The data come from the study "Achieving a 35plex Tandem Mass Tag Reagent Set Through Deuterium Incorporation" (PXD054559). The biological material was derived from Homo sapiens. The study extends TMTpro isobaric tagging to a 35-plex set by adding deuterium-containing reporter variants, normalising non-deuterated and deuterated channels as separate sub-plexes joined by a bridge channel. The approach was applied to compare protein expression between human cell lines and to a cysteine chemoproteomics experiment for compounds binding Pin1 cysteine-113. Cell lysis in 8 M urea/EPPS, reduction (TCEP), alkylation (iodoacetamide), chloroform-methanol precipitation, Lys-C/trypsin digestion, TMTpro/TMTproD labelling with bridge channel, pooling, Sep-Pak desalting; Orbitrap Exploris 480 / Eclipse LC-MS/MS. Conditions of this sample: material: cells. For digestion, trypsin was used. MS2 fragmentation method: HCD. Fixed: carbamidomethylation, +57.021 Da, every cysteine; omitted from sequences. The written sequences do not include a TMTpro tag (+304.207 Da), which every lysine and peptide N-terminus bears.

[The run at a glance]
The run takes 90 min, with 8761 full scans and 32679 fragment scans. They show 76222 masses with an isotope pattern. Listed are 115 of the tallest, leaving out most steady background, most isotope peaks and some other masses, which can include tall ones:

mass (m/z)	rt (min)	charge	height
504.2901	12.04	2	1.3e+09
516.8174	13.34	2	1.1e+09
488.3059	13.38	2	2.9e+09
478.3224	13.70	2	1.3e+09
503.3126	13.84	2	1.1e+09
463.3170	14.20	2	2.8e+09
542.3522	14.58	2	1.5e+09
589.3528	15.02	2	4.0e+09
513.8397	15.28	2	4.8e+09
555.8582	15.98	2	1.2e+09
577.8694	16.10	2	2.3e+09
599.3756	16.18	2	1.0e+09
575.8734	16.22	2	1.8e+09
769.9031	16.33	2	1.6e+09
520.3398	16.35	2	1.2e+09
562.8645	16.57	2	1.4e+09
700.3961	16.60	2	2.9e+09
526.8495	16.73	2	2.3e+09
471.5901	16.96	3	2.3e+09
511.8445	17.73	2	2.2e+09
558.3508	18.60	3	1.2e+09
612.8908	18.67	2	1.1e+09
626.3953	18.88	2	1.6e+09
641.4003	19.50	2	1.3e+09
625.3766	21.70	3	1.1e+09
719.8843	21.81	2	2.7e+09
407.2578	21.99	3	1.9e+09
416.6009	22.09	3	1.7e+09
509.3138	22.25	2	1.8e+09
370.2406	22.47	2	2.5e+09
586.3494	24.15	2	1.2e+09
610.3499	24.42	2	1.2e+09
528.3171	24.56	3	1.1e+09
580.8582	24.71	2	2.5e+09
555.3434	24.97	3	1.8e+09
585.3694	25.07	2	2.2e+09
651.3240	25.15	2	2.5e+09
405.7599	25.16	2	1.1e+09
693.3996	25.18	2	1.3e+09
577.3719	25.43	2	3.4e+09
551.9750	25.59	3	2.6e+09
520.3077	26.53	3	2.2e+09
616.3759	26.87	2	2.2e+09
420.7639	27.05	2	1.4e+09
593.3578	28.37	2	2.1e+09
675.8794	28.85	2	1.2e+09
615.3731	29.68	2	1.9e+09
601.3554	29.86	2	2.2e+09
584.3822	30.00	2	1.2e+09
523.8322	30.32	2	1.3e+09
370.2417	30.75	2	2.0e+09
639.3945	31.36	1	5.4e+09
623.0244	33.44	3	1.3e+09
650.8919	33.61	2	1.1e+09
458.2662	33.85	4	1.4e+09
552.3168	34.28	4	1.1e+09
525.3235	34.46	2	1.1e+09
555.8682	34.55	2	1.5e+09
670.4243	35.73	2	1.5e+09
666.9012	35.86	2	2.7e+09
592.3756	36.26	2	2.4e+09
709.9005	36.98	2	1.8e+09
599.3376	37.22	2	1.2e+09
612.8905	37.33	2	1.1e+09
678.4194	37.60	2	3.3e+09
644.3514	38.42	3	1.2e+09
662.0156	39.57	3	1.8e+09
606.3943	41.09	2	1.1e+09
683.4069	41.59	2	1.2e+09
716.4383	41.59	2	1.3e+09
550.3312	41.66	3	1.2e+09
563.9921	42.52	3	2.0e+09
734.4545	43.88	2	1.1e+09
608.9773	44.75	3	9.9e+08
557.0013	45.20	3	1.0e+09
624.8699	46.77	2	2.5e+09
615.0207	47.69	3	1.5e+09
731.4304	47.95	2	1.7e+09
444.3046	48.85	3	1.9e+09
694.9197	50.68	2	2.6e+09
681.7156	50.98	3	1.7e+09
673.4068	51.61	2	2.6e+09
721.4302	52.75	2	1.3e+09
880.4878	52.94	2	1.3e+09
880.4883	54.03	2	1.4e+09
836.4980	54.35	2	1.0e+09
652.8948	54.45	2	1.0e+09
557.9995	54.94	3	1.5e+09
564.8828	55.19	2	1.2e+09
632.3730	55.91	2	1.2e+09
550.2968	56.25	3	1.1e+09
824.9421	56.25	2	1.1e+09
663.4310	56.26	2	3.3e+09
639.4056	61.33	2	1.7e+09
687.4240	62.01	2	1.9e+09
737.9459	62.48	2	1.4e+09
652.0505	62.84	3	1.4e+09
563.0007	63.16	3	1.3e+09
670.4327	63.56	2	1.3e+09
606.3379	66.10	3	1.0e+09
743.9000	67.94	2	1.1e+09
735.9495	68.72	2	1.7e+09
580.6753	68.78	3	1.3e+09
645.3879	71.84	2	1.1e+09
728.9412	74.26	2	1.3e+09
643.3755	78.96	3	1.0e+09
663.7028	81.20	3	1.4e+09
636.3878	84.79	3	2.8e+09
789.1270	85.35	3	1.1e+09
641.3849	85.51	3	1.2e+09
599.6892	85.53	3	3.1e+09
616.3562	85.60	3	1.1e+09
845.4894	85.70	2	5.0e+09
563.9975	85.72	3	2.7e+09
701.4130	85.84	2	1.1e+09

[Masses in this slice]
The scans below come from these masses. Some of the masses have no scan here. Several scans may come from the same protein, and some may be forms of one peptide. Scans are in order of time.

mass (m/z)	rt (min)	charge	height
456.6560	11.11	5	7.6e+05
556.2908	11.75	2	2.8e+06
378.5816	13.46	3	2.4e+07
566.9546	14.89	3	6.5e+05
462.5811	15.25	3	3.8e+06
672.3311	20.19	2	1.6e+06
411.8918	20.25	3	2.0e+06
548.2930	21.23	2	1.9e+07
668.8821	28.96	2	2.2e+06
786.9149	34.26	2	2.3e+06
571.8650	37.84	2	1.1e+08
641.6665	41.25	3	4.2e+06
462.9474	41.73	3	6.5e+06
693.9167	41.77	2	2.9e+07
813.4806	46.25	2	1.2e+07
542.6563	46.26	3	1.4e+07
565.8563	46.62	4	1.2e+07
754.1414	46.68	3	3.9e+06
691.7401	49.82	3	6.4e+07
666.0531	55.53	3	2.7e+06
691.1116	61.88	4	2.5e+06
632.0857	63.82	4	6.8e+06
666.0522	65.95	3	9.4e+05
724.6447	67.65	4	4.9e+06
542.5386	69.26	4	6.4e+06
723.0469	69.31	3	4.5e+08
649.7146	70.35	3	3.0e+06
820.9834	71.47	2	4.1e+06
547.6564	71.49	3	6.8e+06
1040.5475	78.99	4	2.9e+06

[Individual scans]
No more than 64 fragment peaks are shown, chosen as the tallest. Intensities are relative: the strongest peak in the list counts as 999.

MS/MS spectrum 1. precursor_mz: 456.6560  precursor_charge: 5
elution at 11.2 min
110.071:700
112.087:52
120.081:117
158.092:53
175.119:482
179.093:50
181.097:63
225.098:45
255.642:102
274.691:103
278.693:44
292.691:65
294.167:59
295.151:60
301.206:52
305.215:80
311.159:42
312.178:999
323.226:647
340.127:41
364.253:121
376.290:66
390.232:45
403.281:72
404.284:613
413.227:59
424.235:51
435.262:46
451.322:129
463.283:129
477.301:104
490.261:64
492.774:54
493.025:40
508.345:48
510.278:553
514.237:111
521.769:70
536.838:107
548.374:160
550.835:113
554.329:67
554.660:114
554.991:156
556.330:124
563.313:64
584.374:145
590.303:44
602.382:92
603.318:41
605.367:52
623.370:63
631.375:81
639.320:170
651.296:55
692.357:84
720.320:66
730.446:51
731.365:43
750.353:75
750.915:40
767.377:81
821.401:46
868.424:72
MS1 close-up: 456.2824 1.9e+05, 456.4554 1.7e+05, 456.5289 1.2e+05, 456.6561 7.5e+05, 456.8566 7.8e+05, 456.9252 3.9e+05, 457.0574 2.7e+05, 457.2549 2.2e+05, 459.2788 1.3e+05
Best match: none found

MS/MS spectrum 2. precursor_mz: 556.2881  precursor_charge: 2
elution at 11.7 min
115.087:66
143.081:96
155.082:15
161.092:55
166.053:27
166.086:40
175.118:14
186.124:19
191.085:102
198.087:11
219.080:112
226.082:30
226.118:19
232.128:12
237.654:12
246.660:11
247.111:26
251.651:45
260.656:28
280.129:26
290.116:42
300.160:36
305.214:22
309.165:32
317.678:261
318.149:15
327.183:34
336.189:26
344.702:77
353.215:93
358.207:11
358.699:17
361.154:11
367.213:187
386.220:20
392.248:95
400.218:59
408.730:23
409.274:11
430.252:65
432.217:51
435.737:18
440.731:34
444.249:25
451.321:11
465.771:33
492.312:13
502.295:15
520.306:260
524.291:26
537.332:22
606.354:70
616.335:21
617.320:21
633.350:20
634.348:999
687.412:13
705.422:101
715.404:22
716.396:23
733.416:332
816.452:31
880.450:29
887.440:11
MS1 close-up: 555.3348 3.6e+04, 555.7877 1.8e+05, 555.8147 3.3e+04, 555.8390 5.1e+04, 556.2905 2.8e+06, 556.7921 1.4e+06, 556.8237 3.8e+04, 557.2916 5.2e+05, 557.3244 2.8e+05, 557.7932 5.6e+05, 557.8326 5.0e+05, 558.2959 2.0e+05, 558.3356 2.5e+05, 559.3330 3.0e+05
Best match: SQNVM(+15.99)AAA
Estimated probability: 99%
Lower-ranked matches: -
Protein: T-complex protein 1 subunit alpha (TCP1, P17987)
What each peak is: y2-H2O (143.081), y2 (161.092), M(+15.99)A-CO internal (191.085), M(+15.99)A internal (219.080), y3 (232.128), VM(+15.99) internal (247.111), M(+15.99)AA internal (290.116), tag ion (305.214), VM(+15.99)A internal (318.149), y4-H2O (361.154), b1 (392.248), a2 (492.312), b2-H2O (502.295), b2 (520.306), p-CH4SO++ (524.291), a3 (606.354), b3-H2O (616.335), b3-NH3 (617.320), b3 (634.348), a4 (705.422), b4-H2O (715.404), b4-NH3 (716.396), b4 (733.416), b5-CH4SO (816.452), b5 (880.450)

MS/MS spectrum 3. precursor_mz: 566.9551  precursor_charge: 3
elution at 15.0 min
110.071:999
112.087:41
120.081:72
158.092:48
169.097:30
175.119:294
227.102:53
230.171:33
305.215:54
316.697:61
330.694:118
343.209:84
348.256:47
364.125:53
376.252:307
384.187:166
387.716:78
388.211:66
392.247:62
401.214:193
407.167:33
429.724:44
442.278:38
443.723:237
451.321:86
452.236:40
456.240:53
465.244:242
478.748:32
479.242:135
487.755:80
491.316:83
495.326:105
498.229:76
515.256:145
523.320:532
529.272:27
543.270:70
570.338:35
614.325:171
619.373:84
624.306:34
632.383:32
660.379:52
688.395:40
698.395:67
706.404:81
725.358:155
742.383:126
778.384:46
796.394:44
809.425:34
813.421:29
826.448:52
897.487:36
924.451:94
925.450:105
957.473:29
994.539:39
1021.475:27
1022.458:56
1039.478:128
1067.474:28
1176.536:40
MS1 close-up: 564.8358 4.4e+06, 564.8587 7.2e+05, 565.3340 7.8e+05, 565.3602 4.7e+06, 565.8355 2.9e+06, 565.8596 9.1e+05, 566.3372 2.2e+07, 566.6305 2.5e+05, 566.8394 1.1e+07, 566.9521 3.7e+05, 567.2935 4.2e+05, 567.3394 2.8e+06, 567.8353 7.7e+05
Best match: AFHN(-17.03)EAQVNPER
Estimated probability: 50%
Lower-ranked matches: AFHNEAQ(-17.03)VNPER [5%]
The fragments leave the site open.
Protein: T-complex protein 1 subunit alpha (TCP1, P17987), if the peptide is right
What each peak is (best match): immonium H (110.071), immonium R-NH3 (112.087), immonium F (120.081), y1-NH3 (158.092), y1 (175.119), PE internal (227.102), tag ion (305.215), b3++ (330.694), a1 (348.256), HN(-17.03)E internal (364.125), b1 (376.252), y3-NH3 (384.187), y3 (401.214), b5++ (443.723), b6++ (479.242), a2 (495.326), y4-NH3 (498.229), y4 (515.256), b2 (523.320), b7++ (543.270), y5 (614.325), a3 (632.383), b3 (660.379), y6-NH3 (725.358), y6 (742.383), y7-NH3 (796.394), y7 (813.421), y8-H2O (924.451), y8-H2O iso1 (925.450), b6 (957.473), y9-H2O (1021.475), y9-NH3 (1022.458), y9 (1039.478), y10 (1176.536)

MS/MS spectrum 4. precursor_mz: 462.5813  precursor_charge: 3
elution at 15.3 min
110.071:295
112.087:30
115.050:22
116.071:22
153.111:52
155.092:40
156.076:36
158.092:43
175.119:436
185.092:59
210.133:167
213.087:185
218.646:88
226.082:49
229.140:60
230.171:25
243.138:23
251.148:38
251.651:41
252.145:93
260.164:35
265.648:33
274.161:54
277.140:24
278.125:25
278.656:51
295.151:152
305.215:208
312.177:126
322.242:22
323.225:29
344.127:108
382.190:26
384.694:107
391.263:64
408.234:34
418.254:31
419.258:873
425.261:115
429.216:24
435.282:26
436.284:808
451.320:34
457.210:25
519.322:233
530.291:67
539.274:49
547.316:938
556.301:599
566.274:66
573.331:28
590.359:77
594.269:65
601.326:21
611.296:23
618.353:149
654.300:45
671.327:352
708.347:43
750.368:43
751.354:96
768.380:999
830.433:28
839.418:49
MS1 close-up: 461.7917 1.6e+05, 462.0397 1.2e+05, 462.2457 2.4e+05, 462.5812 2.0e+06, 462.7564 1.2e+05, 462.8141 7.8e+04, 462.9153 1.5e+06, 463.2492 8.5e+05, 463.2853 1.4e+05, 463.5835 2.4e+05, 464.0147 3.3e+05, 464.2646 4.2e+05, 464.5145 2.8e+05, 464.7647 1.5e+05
Best match: NQAPDMLHR
Estimated probability: 99%
Lower-ranked matches: -
Protein: Ras GTPase-activating protein-binding protein 1 (G3BP1, Q13283)
What each peak is: immonium H (110.071), immonium R-NH3 (112.087), y1-NH3 (158.092), y1 (175.119), PD-CO internal (185.092), PD internal (213.087), LH internal (251.148), y4++ (278.656), y2-NH3 (295.151), tag ion (305.215), y2 (312.177), PDM internal (344.127), MLH internal (382.190), y6++ (384.694), a1 (391.263), y3-NH3 (408.234), b1 (419.258), y3 (425.261), PDML internal (457.210), a2 (519.322), b2-NH3 (530.291), y4-NH3 (539.274), b2 (547.316), y4 (556.301), a3 (590.359), PDMLH internal (594.269), b3-NH3 (601.326), b3 (618.353), y5-NH3 (654.300), y5 (671.327), y6-H2O (750.368), y6-NH3 (751.354), y6 (768.380), b5 (830.433), y7 (839.418)

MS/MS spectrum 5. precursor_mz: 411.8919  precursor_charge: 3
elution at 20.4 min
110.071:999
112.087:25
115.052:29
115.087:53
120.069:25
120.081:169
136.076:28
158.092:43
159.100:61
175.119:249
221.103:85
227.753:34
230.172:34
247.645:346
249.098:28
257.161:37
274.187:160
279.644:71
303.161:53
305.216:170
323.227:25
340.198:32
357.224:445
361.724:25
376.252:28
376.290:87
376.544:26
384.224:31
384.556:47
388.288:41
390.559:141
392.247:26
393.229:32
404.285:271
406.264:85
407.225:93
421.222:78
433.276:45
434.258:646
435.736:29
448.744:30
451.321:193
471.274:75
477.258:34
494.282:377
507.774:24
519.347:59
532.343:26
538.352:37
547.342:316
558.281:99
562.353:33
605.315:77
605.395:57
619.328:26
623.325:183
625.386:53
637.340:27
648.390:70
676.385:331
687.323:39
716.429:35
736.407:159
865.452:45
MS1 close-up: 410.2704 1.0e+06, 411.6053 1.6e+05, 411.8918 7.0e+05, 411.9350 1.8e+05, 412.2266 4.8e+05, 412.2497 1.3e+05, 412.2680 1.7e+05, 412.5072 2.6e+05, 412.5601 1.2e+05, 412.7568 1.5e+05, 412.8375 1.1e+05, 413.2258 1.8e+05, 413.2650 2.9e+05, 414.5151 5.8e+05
Best match: ELEHM(+15.99)VR
Estimated probability: 99%
Lower-ranked matches: -
Protein: D-aminoacyl-tRNA deacylase 1 (DTD1, Q8TEA8)
What each peak is: immonium H (110.071), immonium R-NH3 (112.087), y1-NH3 (158.092), y1 (175.119), y4-CH4SO++ (247.645), y2-NH3 (257.161), y2 (274.187), y4++ (279.644), tag ion (305.216), y3-CH4SO (357.224), p-CH4SO+++ (390.559), a1 (406.264), b4++ (407.225), y3 (421.222), b1 (434.258), y4-CH4SO (494.282), a2 (519.347), b2 (547.342), y4 (558.281), y5-CH4SO (623.325), a3 (648.390), b3 (676.385), y5 (687.323), y6-CH4SO (736.407)

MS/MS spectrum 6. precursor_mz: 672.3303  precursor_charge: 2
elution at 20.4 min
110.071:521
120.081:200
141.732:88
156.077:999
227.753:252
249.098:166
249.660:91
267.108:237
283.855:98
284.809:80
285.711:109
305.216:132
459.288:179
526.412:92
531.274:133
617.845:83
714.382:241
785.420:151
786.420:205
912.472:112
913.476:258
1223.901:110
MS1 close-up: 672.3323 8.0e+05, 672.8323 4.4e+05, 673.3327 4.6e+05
Best match: unknown

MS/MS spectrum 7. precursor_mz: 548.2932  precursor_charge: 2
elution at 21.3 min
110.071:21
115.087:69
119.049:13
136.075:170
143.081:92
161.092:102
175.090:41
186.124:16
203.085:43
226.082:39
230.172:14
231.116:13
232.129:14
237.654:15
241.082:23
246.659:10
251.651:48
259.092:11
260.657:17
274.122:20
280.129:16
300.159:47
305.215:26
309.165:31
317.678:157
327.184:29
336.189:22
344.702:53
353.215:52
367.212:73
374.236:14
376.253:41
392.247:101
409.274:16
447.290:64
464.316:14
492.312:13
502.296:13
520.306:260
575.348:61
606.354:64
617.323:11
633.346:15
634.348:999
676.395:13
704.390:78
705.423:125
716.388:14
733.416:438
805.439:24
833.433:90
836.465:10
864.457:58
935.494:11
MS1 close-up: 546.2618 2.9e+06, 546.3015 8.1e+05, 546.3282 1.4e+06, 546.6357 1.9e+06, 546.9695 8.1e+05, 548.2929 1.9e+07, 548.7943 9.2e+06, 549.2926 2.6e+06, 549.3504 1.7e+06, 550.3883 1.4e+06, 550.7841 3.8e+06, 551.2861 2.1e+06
Against scan 2, this peptide measures about 15.99 Da lighter. Shared peaks include scan 2's b1, b2, b3, b4, y2 and y3. Shifted by that mass: scan 2's b5 to 864.457.
Best match: SQNVMAAA
Estimated probability: 99%
Lower-ranked matches: -
Protein: T-complex protein 1 subunit alpha (TCP1, P17987)
What each peak is: y2-H2O (143.081), y2 (161.092), MA-CO internal (175.090), MA internal (203.085), VM internal (231.116), y3 (232.129), MAA internal (274.122), tag ion (305.215), b1 (392.247), a2 (492.312), b2-H2O (502.296), b2 (520.306), a3 (606.354), b3-NH3 (617.323), b3 (634.348), a4 (705.423), b4-NH3 (716.388), b4 (733.416), a5 (836.465), b5 (864.457), b6 (935.494)

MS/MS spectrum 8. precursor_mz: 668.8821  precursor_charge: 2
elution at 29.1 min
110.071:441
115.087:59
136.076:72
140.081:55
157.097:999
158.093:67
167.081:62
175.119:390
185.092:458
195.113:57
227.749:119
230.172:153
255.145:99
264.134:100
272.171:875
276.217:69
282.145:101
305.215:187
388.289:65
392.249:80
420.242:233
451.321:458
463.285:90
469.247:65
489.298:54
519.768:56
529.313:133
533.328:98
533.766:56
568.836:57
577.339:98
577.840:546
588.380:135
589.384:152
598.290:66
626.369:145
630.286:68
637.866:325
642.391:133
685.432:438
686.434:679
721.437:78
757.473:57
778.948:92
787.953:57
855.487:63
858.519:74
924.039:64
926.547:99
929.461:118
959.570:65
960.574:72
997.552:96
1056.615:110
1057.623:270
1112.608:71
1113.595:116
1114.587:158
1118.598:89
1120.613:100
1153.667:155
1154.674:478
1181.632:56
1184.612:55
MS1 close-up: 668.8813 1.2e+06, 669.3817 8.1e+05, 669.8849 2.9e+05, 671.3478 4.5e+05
Best match: not identified

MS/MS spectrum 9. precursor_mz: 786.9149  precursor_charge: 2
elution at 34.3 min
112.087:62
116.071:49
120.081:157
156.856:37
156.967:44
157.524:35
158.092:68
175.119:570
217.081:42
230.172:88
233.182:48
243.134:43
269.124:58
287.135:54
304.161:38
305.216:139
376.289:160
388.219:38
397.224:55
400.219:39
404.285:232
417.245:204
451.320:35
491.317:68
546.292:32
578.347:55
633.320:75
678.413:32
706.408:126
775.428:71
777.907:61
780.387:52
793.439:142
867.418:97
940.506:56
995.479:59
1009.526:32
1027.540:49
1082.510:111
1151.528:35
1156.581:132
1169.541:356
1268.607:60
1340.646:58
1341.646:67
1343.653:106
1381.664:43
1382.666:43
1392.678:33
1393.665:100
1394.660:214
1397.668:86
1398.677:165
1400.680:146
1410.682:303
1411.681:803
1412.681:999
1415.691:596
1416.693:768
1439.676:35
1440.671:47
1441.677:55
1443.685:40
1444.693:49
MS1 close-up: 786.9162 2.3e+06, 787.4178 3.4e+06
Best match: VSSQSFSEIER
Estimated probability: 99%
Lower-ranked matches: -
Protein: ADP-ribosylation factor GTPase-activating protein 2 (ARFGAP2, Q8N6H7)
What each peak is: immonium R-NH3 (112.087), immonium F (120.081), y1-NH3 (158.092), y1 (175.119), y2-NH3 (287.135), y2 (304.161), tag ion (305.216), a1 (376.289), y3-NH3 (400.219), b1 (404.285), y3 (417.245), b2 (491.317), y4 (546.292), b3 (578.347), y5 (633.320), a4 (678.413), b4 (706.408), b5-H2O (775.428), p-H2O++ (777.907), y6 (780.387), b5 (793.439), y7 (867.418), b6 (940.506), y8 (995.479), b7-H2O (1009.526), b7 (1027.540), y9 (1082.510), y10-H2O (1151.528), b8 (1156.581), y10 (1169.541)

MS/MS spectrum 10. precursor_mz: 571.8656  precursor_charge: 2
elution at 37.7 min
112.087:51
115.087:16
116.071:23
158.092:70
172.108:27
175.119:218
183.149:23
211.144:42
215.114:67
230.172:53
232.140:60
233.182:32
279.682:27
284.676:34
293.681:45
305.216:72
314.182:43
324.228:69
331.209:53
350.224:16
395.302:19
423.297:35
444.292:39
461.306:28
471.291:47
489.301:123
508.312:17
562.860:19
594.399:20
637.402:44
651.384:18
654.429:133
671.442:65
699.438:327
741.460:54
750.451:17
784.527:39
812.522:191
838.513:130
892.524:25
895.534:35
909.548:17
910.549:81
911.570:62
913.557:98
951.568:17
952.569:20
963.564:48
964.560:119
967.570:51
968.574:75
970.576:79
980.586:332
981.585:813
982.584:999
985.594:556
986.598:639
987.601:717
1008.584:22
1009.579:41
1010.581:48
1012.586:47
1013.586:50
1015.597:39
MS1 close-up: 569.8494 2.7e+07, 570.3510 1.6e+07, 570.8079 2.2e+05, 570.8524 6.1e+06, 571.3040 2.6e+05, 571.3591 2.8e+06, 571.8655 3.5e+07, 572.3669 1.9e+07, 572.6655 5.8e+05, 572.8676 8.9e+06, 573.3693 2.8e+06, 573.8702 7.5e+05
Best match: PSPLLVGR
Estimated probability: 99%
Lower-ranked matches: -
Protein: Ras GTPase-activating protein-binding protein 1 (G3BP1, Q13283) (or a close relative)
What each peak is: immonium R-NH3 (112.087), y1-NH3 (158.092), y1 (175.119), y2-NH3 (215.114), y2 (232.140), tag ion (305.216), y3-NH3 (314.182), PLL internal (324.228), y3 (331.209), PLLV internal (423.297), y4 (444.292), a2 (461.306), b2-H2O (471.291), b2 (489.301), p-H2O++ (562.860), y6-NH3 (637.402), y6 (654.429), a4 (671.442), b4 (699.438), y7 (741.460), a5 (784.527), b5 (812.522)

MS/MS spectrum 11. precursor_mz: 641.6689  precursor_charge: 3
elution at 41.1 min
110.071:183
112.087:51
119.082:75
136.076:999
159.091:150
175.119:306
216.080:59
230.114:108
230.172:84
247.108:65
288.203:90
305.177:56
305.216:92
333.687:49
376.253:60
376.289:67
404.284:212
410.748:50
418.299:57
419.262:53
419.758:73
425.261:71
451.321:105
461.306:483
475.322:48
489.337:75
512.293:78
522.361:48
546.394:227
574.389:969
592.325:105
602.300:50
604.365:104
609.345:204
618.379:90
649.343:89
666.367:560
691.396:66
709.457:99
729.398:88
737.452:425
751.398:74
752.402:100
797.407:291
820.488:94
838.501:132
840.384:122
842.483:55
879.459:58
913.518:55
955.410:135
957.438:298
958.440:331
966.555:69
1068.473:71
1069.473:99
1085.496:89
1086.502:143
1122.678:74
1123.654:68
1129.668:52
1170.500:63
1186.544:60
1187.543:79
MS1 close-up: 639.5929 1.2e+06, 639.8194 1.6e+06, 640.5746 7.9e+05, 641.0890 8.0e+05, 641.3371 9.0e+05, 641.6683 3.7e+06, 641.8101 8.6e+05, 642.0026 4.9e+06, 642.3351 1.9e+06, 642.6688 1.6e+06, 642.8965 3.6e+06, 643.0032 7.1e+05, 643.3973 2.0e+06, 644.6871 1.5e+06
Best match: VGLYTQCMGPSHLR
Estimated probability: 99%
Lower-ranked matches: -
Protein: Slit homolog 2 protein (SLIT2, O94813)
What each peak is: immonium H (110.071), immonium R-NH3 (112.087), immonium Y (136.076), y1 (175.119), TQ internal (230.114), y2 (288.203), y5++ (305.177), tag ion (305.216), y6++ (333.687), a1 (376.289), b1 (404.284), y3 (425.261), b2 (461.306), y4 (512.293), a3 (546.394), b3 (574.389), y5-NH3 (592.325), y5 (609.345), y6-NH3 (649.343), y6 (666.367), a4 (709.457), b4 (737.452), y7 (797.407), b5-H2O (820.488), b5 (838.501), y8 (957.438), y8 iso1 (958.440), b6 (966.555), y9-NH3 (1068.473), y9 (1085.496), y10 (1186.544), y10 iso1 (1187.543)

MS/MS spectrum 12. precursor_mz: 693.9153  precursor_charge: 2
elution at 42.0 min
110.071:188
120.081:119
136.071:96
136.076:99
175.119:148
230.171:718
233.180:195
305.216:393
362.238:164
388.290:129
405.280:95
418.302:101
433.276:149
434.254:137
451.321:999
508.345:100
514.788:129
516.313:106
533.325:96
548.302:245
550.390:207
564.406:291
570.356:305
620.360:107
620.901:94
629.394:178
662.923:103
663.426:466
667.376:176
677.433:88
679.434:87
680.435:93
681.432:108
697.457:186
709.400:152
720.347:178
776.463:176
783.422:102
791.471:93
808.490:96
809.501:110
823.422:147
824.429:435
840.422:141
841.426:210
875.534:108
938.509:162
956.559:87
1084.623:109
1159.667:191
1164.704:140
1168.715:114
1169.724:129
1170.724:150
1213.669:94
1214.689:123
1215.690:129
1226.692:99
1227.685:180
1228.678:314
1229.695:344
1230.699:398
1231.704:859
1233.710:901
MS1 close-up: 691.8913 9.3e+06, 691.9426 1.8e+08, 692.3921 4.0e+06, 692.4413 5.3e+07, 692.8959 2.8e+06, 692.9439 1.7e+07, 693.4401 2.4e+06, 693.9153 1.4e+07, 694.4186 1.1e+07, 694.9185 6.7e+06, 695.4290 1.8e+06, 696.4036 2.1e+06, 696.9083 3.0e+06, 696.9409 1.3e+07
Best match: GAFQDLK
Estimated probability: 95%
Lower-ranked matches: -
Protein: Slit homolog 2 protein (SLIT2, O94813) (or a close relative)
What each peak is: immonium F (120.081), tag ion (305.216), b1 (362.238), a2 (405.280), b2 (433.276), y1 (451.321), y2 (564.406), y3 (679.434), b5 (823.422)

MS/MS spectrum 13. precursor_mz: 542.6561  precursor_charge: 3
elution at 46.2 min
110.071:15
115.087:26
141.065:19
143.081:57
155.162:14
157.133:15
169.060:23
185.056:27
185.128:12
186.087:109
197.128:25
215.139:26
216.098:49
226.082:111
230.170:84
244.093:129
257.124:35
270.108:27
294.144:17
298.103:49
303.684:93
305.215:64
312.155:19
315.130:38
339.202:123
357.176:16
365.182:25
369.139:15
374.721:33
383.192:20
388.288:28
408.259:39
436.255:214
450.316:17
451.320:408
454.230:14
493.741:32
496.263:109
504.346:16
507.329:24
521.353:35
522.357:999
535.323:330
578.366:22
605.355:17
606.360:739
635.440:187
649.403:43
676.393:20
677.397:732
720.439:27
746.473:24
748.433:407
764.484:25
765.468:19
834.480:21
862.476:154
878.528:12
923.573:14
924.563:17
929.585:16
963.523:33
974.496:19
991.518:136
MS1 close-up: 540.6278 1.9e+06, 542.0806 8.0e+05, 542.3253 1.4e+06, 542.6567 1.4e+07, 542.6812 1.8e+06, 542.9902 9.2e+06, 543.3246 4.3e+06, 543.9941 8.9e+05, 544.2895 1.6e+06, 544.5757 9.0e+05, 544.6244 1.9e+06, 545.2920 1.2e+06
Best match: MVAAANEIAK
Estimated probability: 99%
Lower-ranked matches: -
Protein: MAP7 domain-containing protein 3 (MAP7D3, Q8IWC1)
What each peak is: AA-CO internal (115.087), AA internal (143.081), IA-CO internal (157.133), IA internal (185.128), AN internal (186.087), NE-CO internal (216.098), NE-H2O internal (226.082), NE internal (244.093), AAN internal (257.124), tag ion (305.215), ANE internal (315.130), NEI internal (357.176), a1 (408.259), b1 (436.255), y1 (451.320), y2-H2O (504.346), a2 (507.329), y2 (522.357), b2 (535.323), a3 (578.366), b3 (606.360), y3 (635.440), a4 (649.403), b4 (677.397), a5 (720.439), y4-H2O (746.473), b5 (748.433), y4 (764.484), a6 (834.480), b6 (862.476), y5 (878.528), a7 (963.523), b7-NH3 (974.496), b7 (991.518)

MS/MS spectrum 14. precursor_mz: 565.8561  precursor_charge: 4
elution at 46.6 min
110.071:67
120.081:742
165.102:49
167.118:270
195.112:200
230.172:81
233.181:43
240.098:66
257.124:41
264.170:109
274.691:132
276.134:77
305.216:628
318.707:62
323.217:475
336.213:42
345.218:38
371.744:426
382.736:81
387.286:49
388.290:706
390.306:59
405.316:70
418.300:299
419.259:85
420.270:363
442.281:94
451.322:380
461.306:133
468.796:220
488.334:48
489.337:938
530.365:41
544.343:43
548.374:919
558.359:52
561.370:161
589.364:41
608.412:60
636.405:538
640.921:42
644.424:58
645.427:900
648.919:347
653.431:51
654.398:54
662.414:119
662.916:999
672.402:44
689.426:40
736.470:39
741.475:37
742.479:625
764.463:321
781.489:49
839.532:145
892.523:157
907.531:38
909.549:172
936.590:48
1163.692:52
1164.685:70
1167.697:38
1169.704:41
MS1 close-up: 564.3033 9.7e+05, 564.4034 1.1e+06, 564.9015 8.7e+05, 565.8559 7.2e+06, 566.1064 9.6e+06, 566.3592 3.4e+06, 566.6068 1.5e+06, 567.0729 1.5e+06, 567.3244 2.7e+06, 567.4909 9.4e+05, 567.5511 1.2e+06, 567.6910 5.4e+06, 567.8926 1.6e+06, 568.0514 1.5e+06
Best match: LAFQQKPPPPPK
Estimated probability: 99%
Lower-ranked matches: -
Protein: ATP-dependent clpX-like chaperone, mitochondrial (CLPX, O76031)
What each peak is: immonium F (120.081), PP-CO internal (167.118), PP internal (195.112), QQ internal (257.124), y2++ (274.691), FQ internal (276.134), tag ion (305.216), y3++ (323.217), y4++ (371.744), a1 (390.306), b1 (418.300), y5++ (420.270), y1 (451.322), y6++ (468.796), b2 (489.337), y2-H2O (530.365), y2 (548.374), QK internal (561.370), a3 (608.412), b3 (636.405), y3 (645.427), b6-NH3++ (654.398), b6++ (662.916), QQK internal (689.426), a4 (736.470), y4 (742.479), b4 (764.463), y5 (839.532), b5 (892.523), y6 (936.590)

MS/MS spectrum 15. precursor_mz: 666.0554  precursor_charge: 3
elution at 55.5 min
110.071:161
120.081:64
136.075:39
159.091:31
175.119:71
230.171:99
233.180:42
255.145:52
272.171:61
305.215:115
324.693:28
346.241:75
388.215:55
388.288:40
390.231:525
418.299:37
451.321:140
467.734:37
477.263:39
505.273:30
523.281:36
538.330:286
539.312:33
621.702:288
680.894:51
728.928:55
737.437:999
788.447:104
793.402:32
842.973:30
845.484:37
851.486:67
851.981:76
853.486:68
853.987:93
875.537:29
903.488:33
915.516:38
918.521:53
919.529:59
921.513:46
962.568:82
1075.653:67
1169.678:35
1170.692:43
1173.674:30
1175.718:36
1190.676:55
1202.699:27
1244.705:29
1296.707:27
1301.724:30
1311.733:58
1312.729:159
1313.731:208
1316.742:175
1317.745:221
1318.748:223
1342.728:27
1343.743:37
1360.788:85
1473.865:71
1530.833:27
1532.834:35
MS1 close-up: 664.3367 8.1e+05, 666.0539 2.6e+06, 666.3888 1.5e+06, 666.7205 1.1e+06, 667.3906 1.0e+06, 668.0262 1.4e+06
Best match: W(+31.99)IGLDLSNGKPR
Estimated probability: 90%
Lower-ranked matches: -
Protein: T-complex protein 1 subunit alpha (TCP1, P17987)
What each peak is: immonium W (159.091), y1 (175.119), y2-NH3 (255.145), y2 (272.171), tag ion (305.215), b1 (523.281), y7++ (538.330), y10++ (680.894), y11-NH3++ (728.928), y11++ (737.437), b10-H2O++ (853.987), y5 (875.537), b5-H2O (903.488), y6 (962.568), y7 (1075.653), y8 (1190.676), y10 (1360.788), y11 (1473.865)

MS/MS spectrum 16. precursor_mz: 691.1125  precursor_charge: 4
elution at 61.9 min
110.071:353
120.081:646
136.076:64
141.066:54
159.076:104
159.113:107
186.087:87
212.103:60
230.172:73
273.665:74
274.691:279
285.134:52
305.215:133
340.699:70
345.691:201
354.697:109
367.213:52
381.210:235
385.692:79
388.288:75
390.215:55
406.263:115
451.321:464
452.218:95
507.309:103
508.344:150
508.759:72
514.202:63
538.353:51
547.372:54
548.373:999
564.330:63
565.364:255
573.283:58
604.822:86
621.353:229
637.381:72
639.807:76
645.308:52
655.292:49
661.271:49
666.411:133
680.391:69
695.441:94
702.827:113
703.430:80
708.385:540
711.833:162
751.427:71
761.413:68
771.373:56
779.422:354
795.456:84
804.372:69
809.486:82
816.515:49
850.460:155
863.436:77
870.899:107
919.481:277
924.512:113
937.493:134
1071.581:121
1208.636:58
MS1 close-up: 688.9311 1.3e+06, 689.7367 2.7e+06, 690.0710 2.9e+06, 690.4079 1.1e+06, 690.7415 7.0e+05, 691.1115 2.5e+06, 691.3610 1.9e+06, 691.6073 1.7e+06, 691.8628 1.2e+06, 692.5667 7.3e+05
Best match: no reliable match

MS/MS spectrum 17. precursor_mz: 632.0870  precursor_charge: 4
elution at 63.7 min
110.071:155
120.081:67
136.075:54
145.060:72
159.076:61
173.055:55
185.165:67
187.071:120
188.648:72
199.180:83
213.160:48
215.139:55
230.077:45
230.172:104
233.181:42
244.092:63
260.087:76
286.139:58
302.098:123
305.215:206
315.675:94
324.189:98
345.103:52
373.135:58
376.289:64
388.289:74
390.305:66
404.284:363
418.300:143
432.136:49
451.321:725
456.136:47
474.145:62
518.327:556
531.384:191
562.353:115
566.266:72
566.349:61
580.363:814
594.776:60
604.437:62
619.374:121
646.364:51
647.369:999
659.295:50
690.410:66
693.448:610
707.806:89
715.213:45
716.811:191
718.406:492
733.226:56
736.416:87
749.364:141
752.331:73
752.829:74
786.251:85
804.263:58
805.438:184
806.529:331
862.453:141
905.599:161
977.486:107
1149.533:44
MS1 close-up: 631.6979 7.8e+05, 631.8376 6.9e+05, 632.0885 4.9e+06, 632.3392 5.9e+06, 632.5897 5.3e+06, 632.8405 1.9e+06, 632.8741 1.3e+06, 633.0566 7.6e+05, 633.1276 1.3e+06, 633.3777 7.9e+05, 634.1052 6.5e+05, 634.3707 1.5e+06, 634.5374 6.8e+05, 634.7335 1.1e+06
Best match: VNEASGDGDGEDAVVILEK
Estimated probability: 99%
Lower-ranked matches: -
Protein: m7GpppX diphosphatase (DCPS, Q96C86)
What each peak is: SG internal (145.060), AS internal (159.076), GD internal (173.055), VI-CO internal (185.165), GE internal (187.071), VI internal (213.160), GDG internal (230.077), NE internal (244.092), SGD internal (260.087), DAV internal (286.139), DGE internal (302.098), tag ion (305.215), GDGD internal (345.103), GEDA internal (373.135), a1 (376.289), b1 (404.284), y1 (451.321), b2 (518.327), y2-H2O (562.353), y2 (580.363), a3 (619.374), b3 (647.369), a4 (690.410), y3 (693.448), b4 (718.406), b5 (805.438), y4 (806.529), b6 (862.453), y5 (905.599), b7 (977.486), b9 (1149.533)

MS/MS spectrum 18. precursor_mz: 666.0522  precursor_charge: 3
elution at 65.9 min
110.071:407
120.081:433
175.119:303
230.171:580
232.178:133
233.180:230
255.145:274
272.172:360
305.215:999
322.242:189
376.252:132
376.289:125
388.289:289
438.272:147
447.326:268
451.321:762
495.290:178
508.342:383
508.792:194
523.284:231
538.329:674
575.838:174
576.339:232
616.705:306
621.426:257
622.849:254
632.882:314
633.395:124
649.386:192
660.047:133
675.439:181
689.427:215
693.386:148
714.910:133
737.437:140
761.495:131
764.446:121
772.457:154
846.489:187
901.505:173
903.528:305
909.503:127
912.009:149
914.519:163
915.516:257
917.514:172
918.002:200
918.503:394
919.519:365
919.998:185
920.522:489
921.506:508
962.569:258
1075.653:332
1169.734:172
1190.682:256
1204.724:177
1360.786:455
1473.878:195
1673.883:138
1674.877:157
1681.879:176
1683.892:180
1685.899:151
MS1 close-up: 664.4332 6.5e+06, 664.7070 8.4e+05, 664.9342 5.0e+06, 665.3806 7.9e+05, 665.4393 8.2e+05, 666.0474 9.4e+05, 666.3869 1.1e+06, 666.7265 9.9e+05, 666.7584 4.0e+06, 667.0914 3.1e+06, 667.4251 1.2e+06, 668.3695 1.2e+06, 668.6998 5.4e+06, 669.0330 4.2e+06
Same precursor as scan 15, but 10 min later. Shared peaks include scan 15's y2, y6, y7, y7++, y8, y10, y11 and y11++.
Best match: W(+31.99)IGLDLSNGKPR
Estimated probability: 90%
Lower-ranked matches: -
Protein: T-complex protein 1 subunit alpha (TCP1, P17987)
What each peak is: y1 (175.119), y2-NH3 (255.145), y2 (272.172), tag ion (305.215), y5++ (438.272), a1 (495.290), b1 (523.284), y7++ (538.329), p-H2O+++ (660.047), b3 (693.386), y11++ (737.437), y4 (761.495), b5 (921.506), y6 (962.569), y7 (1075.653), y8 (1190.682), y10 (1360.786), y11 (1473.878)

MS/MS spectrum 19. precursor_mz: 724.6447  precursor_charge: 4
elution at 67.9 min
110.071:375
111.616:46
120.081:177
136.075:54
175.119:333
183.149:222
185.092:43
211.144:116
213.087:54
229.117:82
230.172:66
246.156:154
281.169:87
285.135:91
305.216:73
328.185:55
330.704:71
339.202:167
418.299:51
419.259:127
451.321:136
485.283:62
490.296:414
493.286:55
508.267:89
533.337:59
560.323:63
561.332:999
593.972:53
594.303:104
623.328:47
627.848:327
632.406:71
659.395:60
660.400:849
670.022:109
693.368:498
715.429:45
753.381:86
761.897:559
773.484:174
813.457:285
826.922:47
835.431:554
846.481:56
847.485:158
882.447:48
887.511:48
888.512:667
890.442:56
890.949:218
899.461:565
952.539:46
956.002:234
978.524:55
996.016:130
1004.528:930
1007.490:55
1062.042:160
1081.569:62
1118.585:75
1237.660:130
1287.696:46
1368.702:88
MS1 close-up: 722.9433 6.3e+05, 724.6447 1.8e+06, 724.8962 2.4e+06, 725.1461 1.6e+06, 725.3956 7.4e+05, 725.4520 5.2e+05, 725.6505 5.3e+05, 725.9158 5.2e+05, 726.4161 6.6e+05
Best match: NAAVIDPLQFHMGVERPGVTNVAR
Estimated probability: 99%
Lower-ranked matches: -
Protein: Ribosomal protein S6 kinase alpha-5 (RPS6KA5, O75582)
What each peak is: immonium H (110.071), immonium F (120.081), y1 (175.119), PL-CO internal (183.149), DP-CO internal (185.092), PL internal (211.144), DP internal (213.087), ID internal (229.117), y2 (246.156), FH internal (285.135), tag ion (305.216), VID internal (328.185), PLQ internal (339.202), b1 (419.259), y9++ (485.283), b2 (490.296), y14+++ (508.267), a3 (533.337), b3 (561.332), PLQFH internal (623.328), y12++ (627.848), a4 (632.406), b4 (660.400), y18+++ (670.022), y13++ (693.368), y14-NH3++ (753.381), y14++ (761.897), b5 (773.484), y8 (813.457), y15-NH3++ (826.922), y15++ (835.431), b6 (888.512), y16-NH3++ (890.949), y16++ (899.461), y9-NH3 (952.539), y17++ (956.002), y18-NH3++ (996.016), y18++ (1004.528), y19++ (1062.042), y10-NH3 (1081.569), y20++ (1118.585), y12-NH3 (1237.660), y13-NH3 (1368.702)

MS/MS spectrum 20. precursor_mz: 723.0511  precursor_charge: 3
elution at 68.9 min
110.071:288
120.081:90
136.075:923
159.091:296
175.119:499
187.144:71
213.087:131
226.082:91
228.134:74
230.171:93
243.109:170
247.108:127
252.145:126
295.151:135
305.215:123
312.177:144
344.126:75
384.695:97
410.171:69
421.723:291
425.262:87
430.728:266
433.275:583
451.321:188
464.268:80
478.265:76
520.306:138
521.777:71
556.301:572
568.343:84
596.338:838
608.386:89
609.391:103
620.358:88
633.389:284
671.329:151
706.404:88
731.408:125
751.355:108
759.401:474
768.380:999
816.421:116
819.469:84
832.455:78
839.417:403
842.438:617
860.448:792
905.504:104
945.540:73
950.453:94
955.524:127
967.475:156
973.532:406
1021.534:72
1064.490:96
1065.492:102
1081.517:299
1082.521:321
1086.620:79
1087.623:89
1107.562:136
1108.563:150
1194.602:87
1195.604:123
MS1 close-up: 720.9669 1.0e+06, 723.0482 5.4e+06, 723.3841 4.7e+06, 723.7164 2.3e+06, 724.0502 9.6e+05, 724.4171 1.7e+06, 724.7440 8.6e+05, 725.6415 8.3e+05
Compared with scan 4, this peptide measures about 781.41 Da heavier. Recurring here: scan 4's y1, y2, y3, y4, y5, y6, y6++ and y7.
Best match: QYYTLLNQAPDMLHR
Estimated probability: 99%
Lower-ranked matches: -
Protein: Ras GTPase-activating protein-binding protein 1 (G3BP1, Q13283)
What each peak is: immonium H (110.071), immonium Y (136.075), y1 (175.119), PD internal (213.087), LN internal (228.134), NQ internal (243.109), y2-NH3 (295.151), tag ion (305.215), y2 (312.177), PDM internal (344.126), y6++ (384.695), y3 (425.262), b1 (433.275), y4 (556.301), a2 (568.343), b2 (596.338), y5 (671.329), a3 (731.408), y6-NH3 (751.355), b3 (759.401), y6 (768.380), a4 (832.455), y7 (839.417), b4-H2O (842.438), b4 (860.448), a5 (945.540), y8-NH3 (950.453), b5-H2O (955.524), y8 (967.475), b5 (973.532), y9-NH3 (1064.490), y9-NH3 iso1 (1065.492), y9 (1081.517), y9 iso1 (1082.521), b6 (1086.620), b6 iso1 (1087.623), y10 (1194.602), y10 iso1 (1195.604)

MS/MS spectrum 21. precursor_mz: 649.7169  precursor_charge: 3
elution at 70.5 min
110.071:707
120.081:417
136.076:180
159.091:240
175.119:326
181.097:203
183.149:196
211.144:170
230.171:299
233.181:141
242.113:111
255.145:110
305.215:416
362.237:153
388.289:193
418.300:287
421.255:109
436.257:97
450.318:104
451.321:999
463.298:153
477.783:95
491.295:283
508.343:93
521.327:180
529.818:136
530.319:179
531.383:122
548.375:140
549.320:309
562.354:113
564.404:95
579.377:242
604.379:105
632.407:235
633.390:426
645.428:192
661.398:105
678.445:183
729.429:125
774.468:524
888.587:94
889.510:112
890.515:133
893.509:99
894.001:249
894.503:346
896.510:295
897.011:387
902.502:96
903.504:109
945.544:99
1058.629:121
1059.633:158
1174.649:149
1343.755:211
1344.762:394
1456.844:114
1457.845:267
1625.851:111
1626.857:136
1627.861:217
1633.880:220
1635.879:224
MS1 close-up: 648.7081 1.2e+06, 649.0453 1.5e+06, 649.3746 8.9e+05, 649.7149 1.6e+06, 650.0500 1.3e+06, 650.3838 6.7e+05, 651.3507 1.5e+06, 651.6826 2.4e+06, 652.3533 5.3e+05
Best match: WIGLDLSN(-17.03)GKPR
Estimated probability: 70%
Lower-ranked matches: -
Protein: T-complex protein 1 subunit alpha (TCP1, P17987), if the peptide is right
What each peak is: immonium W (159.091), y1 (175.119), y2-NH3 (255.145), tag ion (305.215), a1 (463.298), b1 (491.295), y7++ (529.818), y7++ iso1 (530.319), b2 (604.379), b3 (661.398), b5 (889.510), y6 (945.544), y7 (1058.629), y7 iso1 (1059.633), y10 (1343.755), y11 (1456.844)

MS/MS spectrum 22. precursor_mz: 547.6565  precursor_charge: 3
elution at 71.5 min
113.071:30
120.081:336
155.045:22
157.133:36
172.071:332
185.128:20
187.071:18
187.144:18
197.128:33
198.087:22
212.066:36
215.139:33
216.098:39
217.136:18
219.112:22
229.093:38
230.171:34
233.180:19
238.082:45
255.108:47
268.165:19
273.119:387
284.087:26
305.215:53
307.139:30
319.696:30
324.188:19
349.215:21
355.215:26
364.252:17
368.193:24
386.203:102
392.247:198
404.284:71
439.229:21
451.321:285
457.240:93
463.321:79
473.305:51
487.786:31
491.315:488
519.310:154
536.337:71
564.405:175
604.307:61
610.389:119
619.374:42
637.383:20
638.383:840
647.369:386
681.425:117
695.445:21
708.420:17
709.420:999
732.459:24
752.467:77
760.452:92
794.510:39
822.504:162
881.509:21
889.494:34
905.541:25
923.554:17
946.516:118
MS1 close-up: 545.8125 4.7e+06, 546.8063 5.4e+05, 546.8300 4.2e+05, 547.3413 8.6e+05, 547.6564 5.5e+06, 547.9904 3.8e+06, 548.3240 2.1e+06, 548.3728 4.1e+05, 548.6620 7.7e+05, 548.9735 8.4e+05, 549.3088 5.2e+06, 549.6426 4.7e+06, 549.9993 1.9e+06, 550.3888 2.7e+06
Best match: VDQLEGMLK
Estimated probability: 99%
Lower-ranked matches: -
Protein: Signal-induced proliferation-associated 1-like protein 1 (SIPA1L1, O43166)
What each peak is: tag ion (305.215), b1 (404.284), y1 (451.321), a2 (491.315), b2 (519.310), y2 (564.405), a3 (619.374), b3 (647.369), y3 (695.445), a4 (732.459), y4 (752.467), b4 (760.452), y5 (881.509), b5 (889.494), b6 (946.516)

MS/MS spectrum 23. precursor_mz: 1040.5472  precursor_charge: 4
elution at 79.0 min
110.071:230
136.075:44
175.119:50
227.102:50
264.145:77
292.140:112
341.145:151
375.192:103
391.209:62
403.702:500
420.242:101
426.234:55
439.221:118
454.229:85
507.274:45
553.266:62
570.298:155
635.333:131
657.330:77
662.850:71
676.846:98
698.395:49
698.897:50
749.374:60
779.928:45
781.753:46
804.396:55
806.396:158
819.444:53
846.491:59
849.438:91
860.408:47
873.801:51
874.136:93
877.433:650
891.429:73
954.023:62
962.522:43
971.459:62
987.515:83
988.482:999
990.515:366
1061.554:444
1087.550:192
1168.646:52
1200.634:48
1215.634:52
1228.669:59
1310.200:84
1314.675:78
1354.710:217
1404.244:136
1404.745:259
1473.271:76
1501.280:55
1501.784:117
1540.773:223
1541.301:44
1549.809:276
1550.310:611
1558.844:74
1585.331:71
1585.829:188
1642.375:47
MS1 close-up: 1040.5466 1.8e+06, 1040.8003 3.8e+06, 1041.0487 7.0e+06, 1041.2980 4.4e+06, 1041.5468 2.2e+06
Best match: DSQNGAIAPGHVSVIRPPQNLYPENIVPSFSPGPSGR
Estimated probability: 99%
Lower-ranked matches: -
Protein: TRAF-type zinc finger domain-containing protein 1 (TRAFD1, O14545)
What each peak is: immonium H (110.071), immonium Y (136.075), y1 (175.119), PE internal (227.102), PGH internal (292.140), PEN internal (341.145), PGHV internal (391.209), b1 (420.242), PENI internal (454.229), b2 (507.274), y6 (570.298), b3 (635.333), y7 (657.330), b11++ (676.846), b4 (749.374), b20+++ (781.753), y8 (804.396), b5 (806.396), a6 (849.438), b6-NH3 (860.408), b22+++ (873.801), b22+++ iso1 (874.136), b6 (877.433), y9 (891.429), b16++ (954.023), a7 (962.522), y10-NH3 (971.459), y10 (988.482), b7 (990.515), b8 (1061.554), y11 (1087.550), y12 (1200.634), b10 (1215.634), b21++ (1228.669), b22++ (1310.200), y13 (1314.675), y25++ (1354.710), y26++ (1404.244), y26++ iso1 (1404.745), y28++ (1501.280), y28++ iso1 (1501.784), y15 (1540.773), y29-NH3++ (1541.301), y29++ (1549.809), y29++ iso1 (1550.310), y30++ (1585.331), y30++ iso1 (1585.829)

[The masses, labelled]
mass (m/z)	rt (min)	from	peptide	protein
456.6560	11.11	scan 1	unassigned	-
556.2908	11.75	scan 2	SQNVM(+15.99)AAA	TCP1
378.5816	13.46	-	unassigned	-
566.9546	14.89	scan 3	AFHN(-17.03)EAQVNPER (uncertain)	TCP1, if the peptide is right
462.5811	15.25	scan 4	NQAPDMLHR	G3BP1
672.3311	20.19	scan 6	unassigned	-
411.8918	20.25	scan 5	ELEHM(+15.99)VR	DTD1
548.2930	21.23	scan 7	SQNVMAAA	TCP1
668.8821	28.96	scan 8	unassigned	-
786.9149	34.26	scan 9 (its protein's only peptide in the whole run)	VSSQSFSEIER	ARFGAP2 (rests on one peptide)
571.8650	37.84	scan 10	PSPLLVGR	G3BP1 (or a close relative)
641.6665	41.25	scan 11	VGLYTQCMGPSHLR	SLIT2
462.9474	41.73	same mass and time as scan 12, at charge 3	GAFQDLK	SLIT2 (or a close relative)
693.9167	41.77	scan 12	GAFQDLK	SLIT2 (or a close relative)
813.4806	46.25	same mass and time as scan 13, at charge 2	MVAAANEIAK	MAP7D3
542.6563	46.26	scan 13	MVAAANEIAK	MAP7D3
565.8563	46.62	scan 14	LAFQQKPPPPPK	CLPX
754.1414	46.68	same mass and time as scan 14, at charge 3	LAFQQKPPPPPK	CLPX
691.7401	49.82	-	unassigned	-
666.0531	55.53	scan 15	W(+31.99)IGLDLSNGKPR	TCP1
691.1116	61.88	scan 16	unassigned	-
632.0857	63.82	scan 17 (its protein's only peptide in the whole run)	VNEASGDGDGEDAVVILEK	DCPS (rests on one peptide)
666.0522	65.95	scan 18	W(+31.99)IGLDLSNGKPR	TCP1
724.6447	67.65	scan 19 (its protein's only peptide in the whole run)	NAAVIDPLQFHMGVERPGVTNVAR	RPS6KA5 (rests on one peptide)
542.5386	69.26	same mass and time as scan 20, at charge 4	QYYTLLNQAPDMLHR	G3BP1
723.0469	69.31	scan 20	QYYTLLNQAPDMLHR	G3BP1
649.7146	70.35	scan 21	WIGLDLSN(-17.03)GKPR (uncertain)	TCP1, if the peptide is right
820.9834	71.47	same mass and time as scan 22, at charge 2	VDQLEGMLK	SIPA1L1
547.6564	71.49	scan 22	VDQLEGMLK	SIPA1L1
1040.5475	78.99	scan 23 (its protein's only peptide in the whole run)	DSQNGAIAPGHVSVIRPPQNLYPENIVPSFSPGPSGR	TRAFD1 (rests on one peptide)

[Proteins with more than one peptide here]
- Scans 2, 7, 15 and 18: 2 peptides of T-complex protein 1 subunit alpha (TCP1, P17987). These scans cover residues 19-26 and 485-496 of its 556 residues. Scans 3 and 21 may belong here too.
- Scans 4, 10 and 20: 3 peptides of Ras GTPase-activating protein-binding protein 1 (G3BP1, Q13283). These scans cover residues 6-13 and 18-32 of its 466 residues. 1 of the peptides could also come from a close relative.
- Scans 11 and 12: 2 peptides of Slit homolog 2 protein (SLIT2, O94813). These scans cover residues 97-103 and 230-243 of its 1529 residues. 1 of the peptides could also come from a close relative.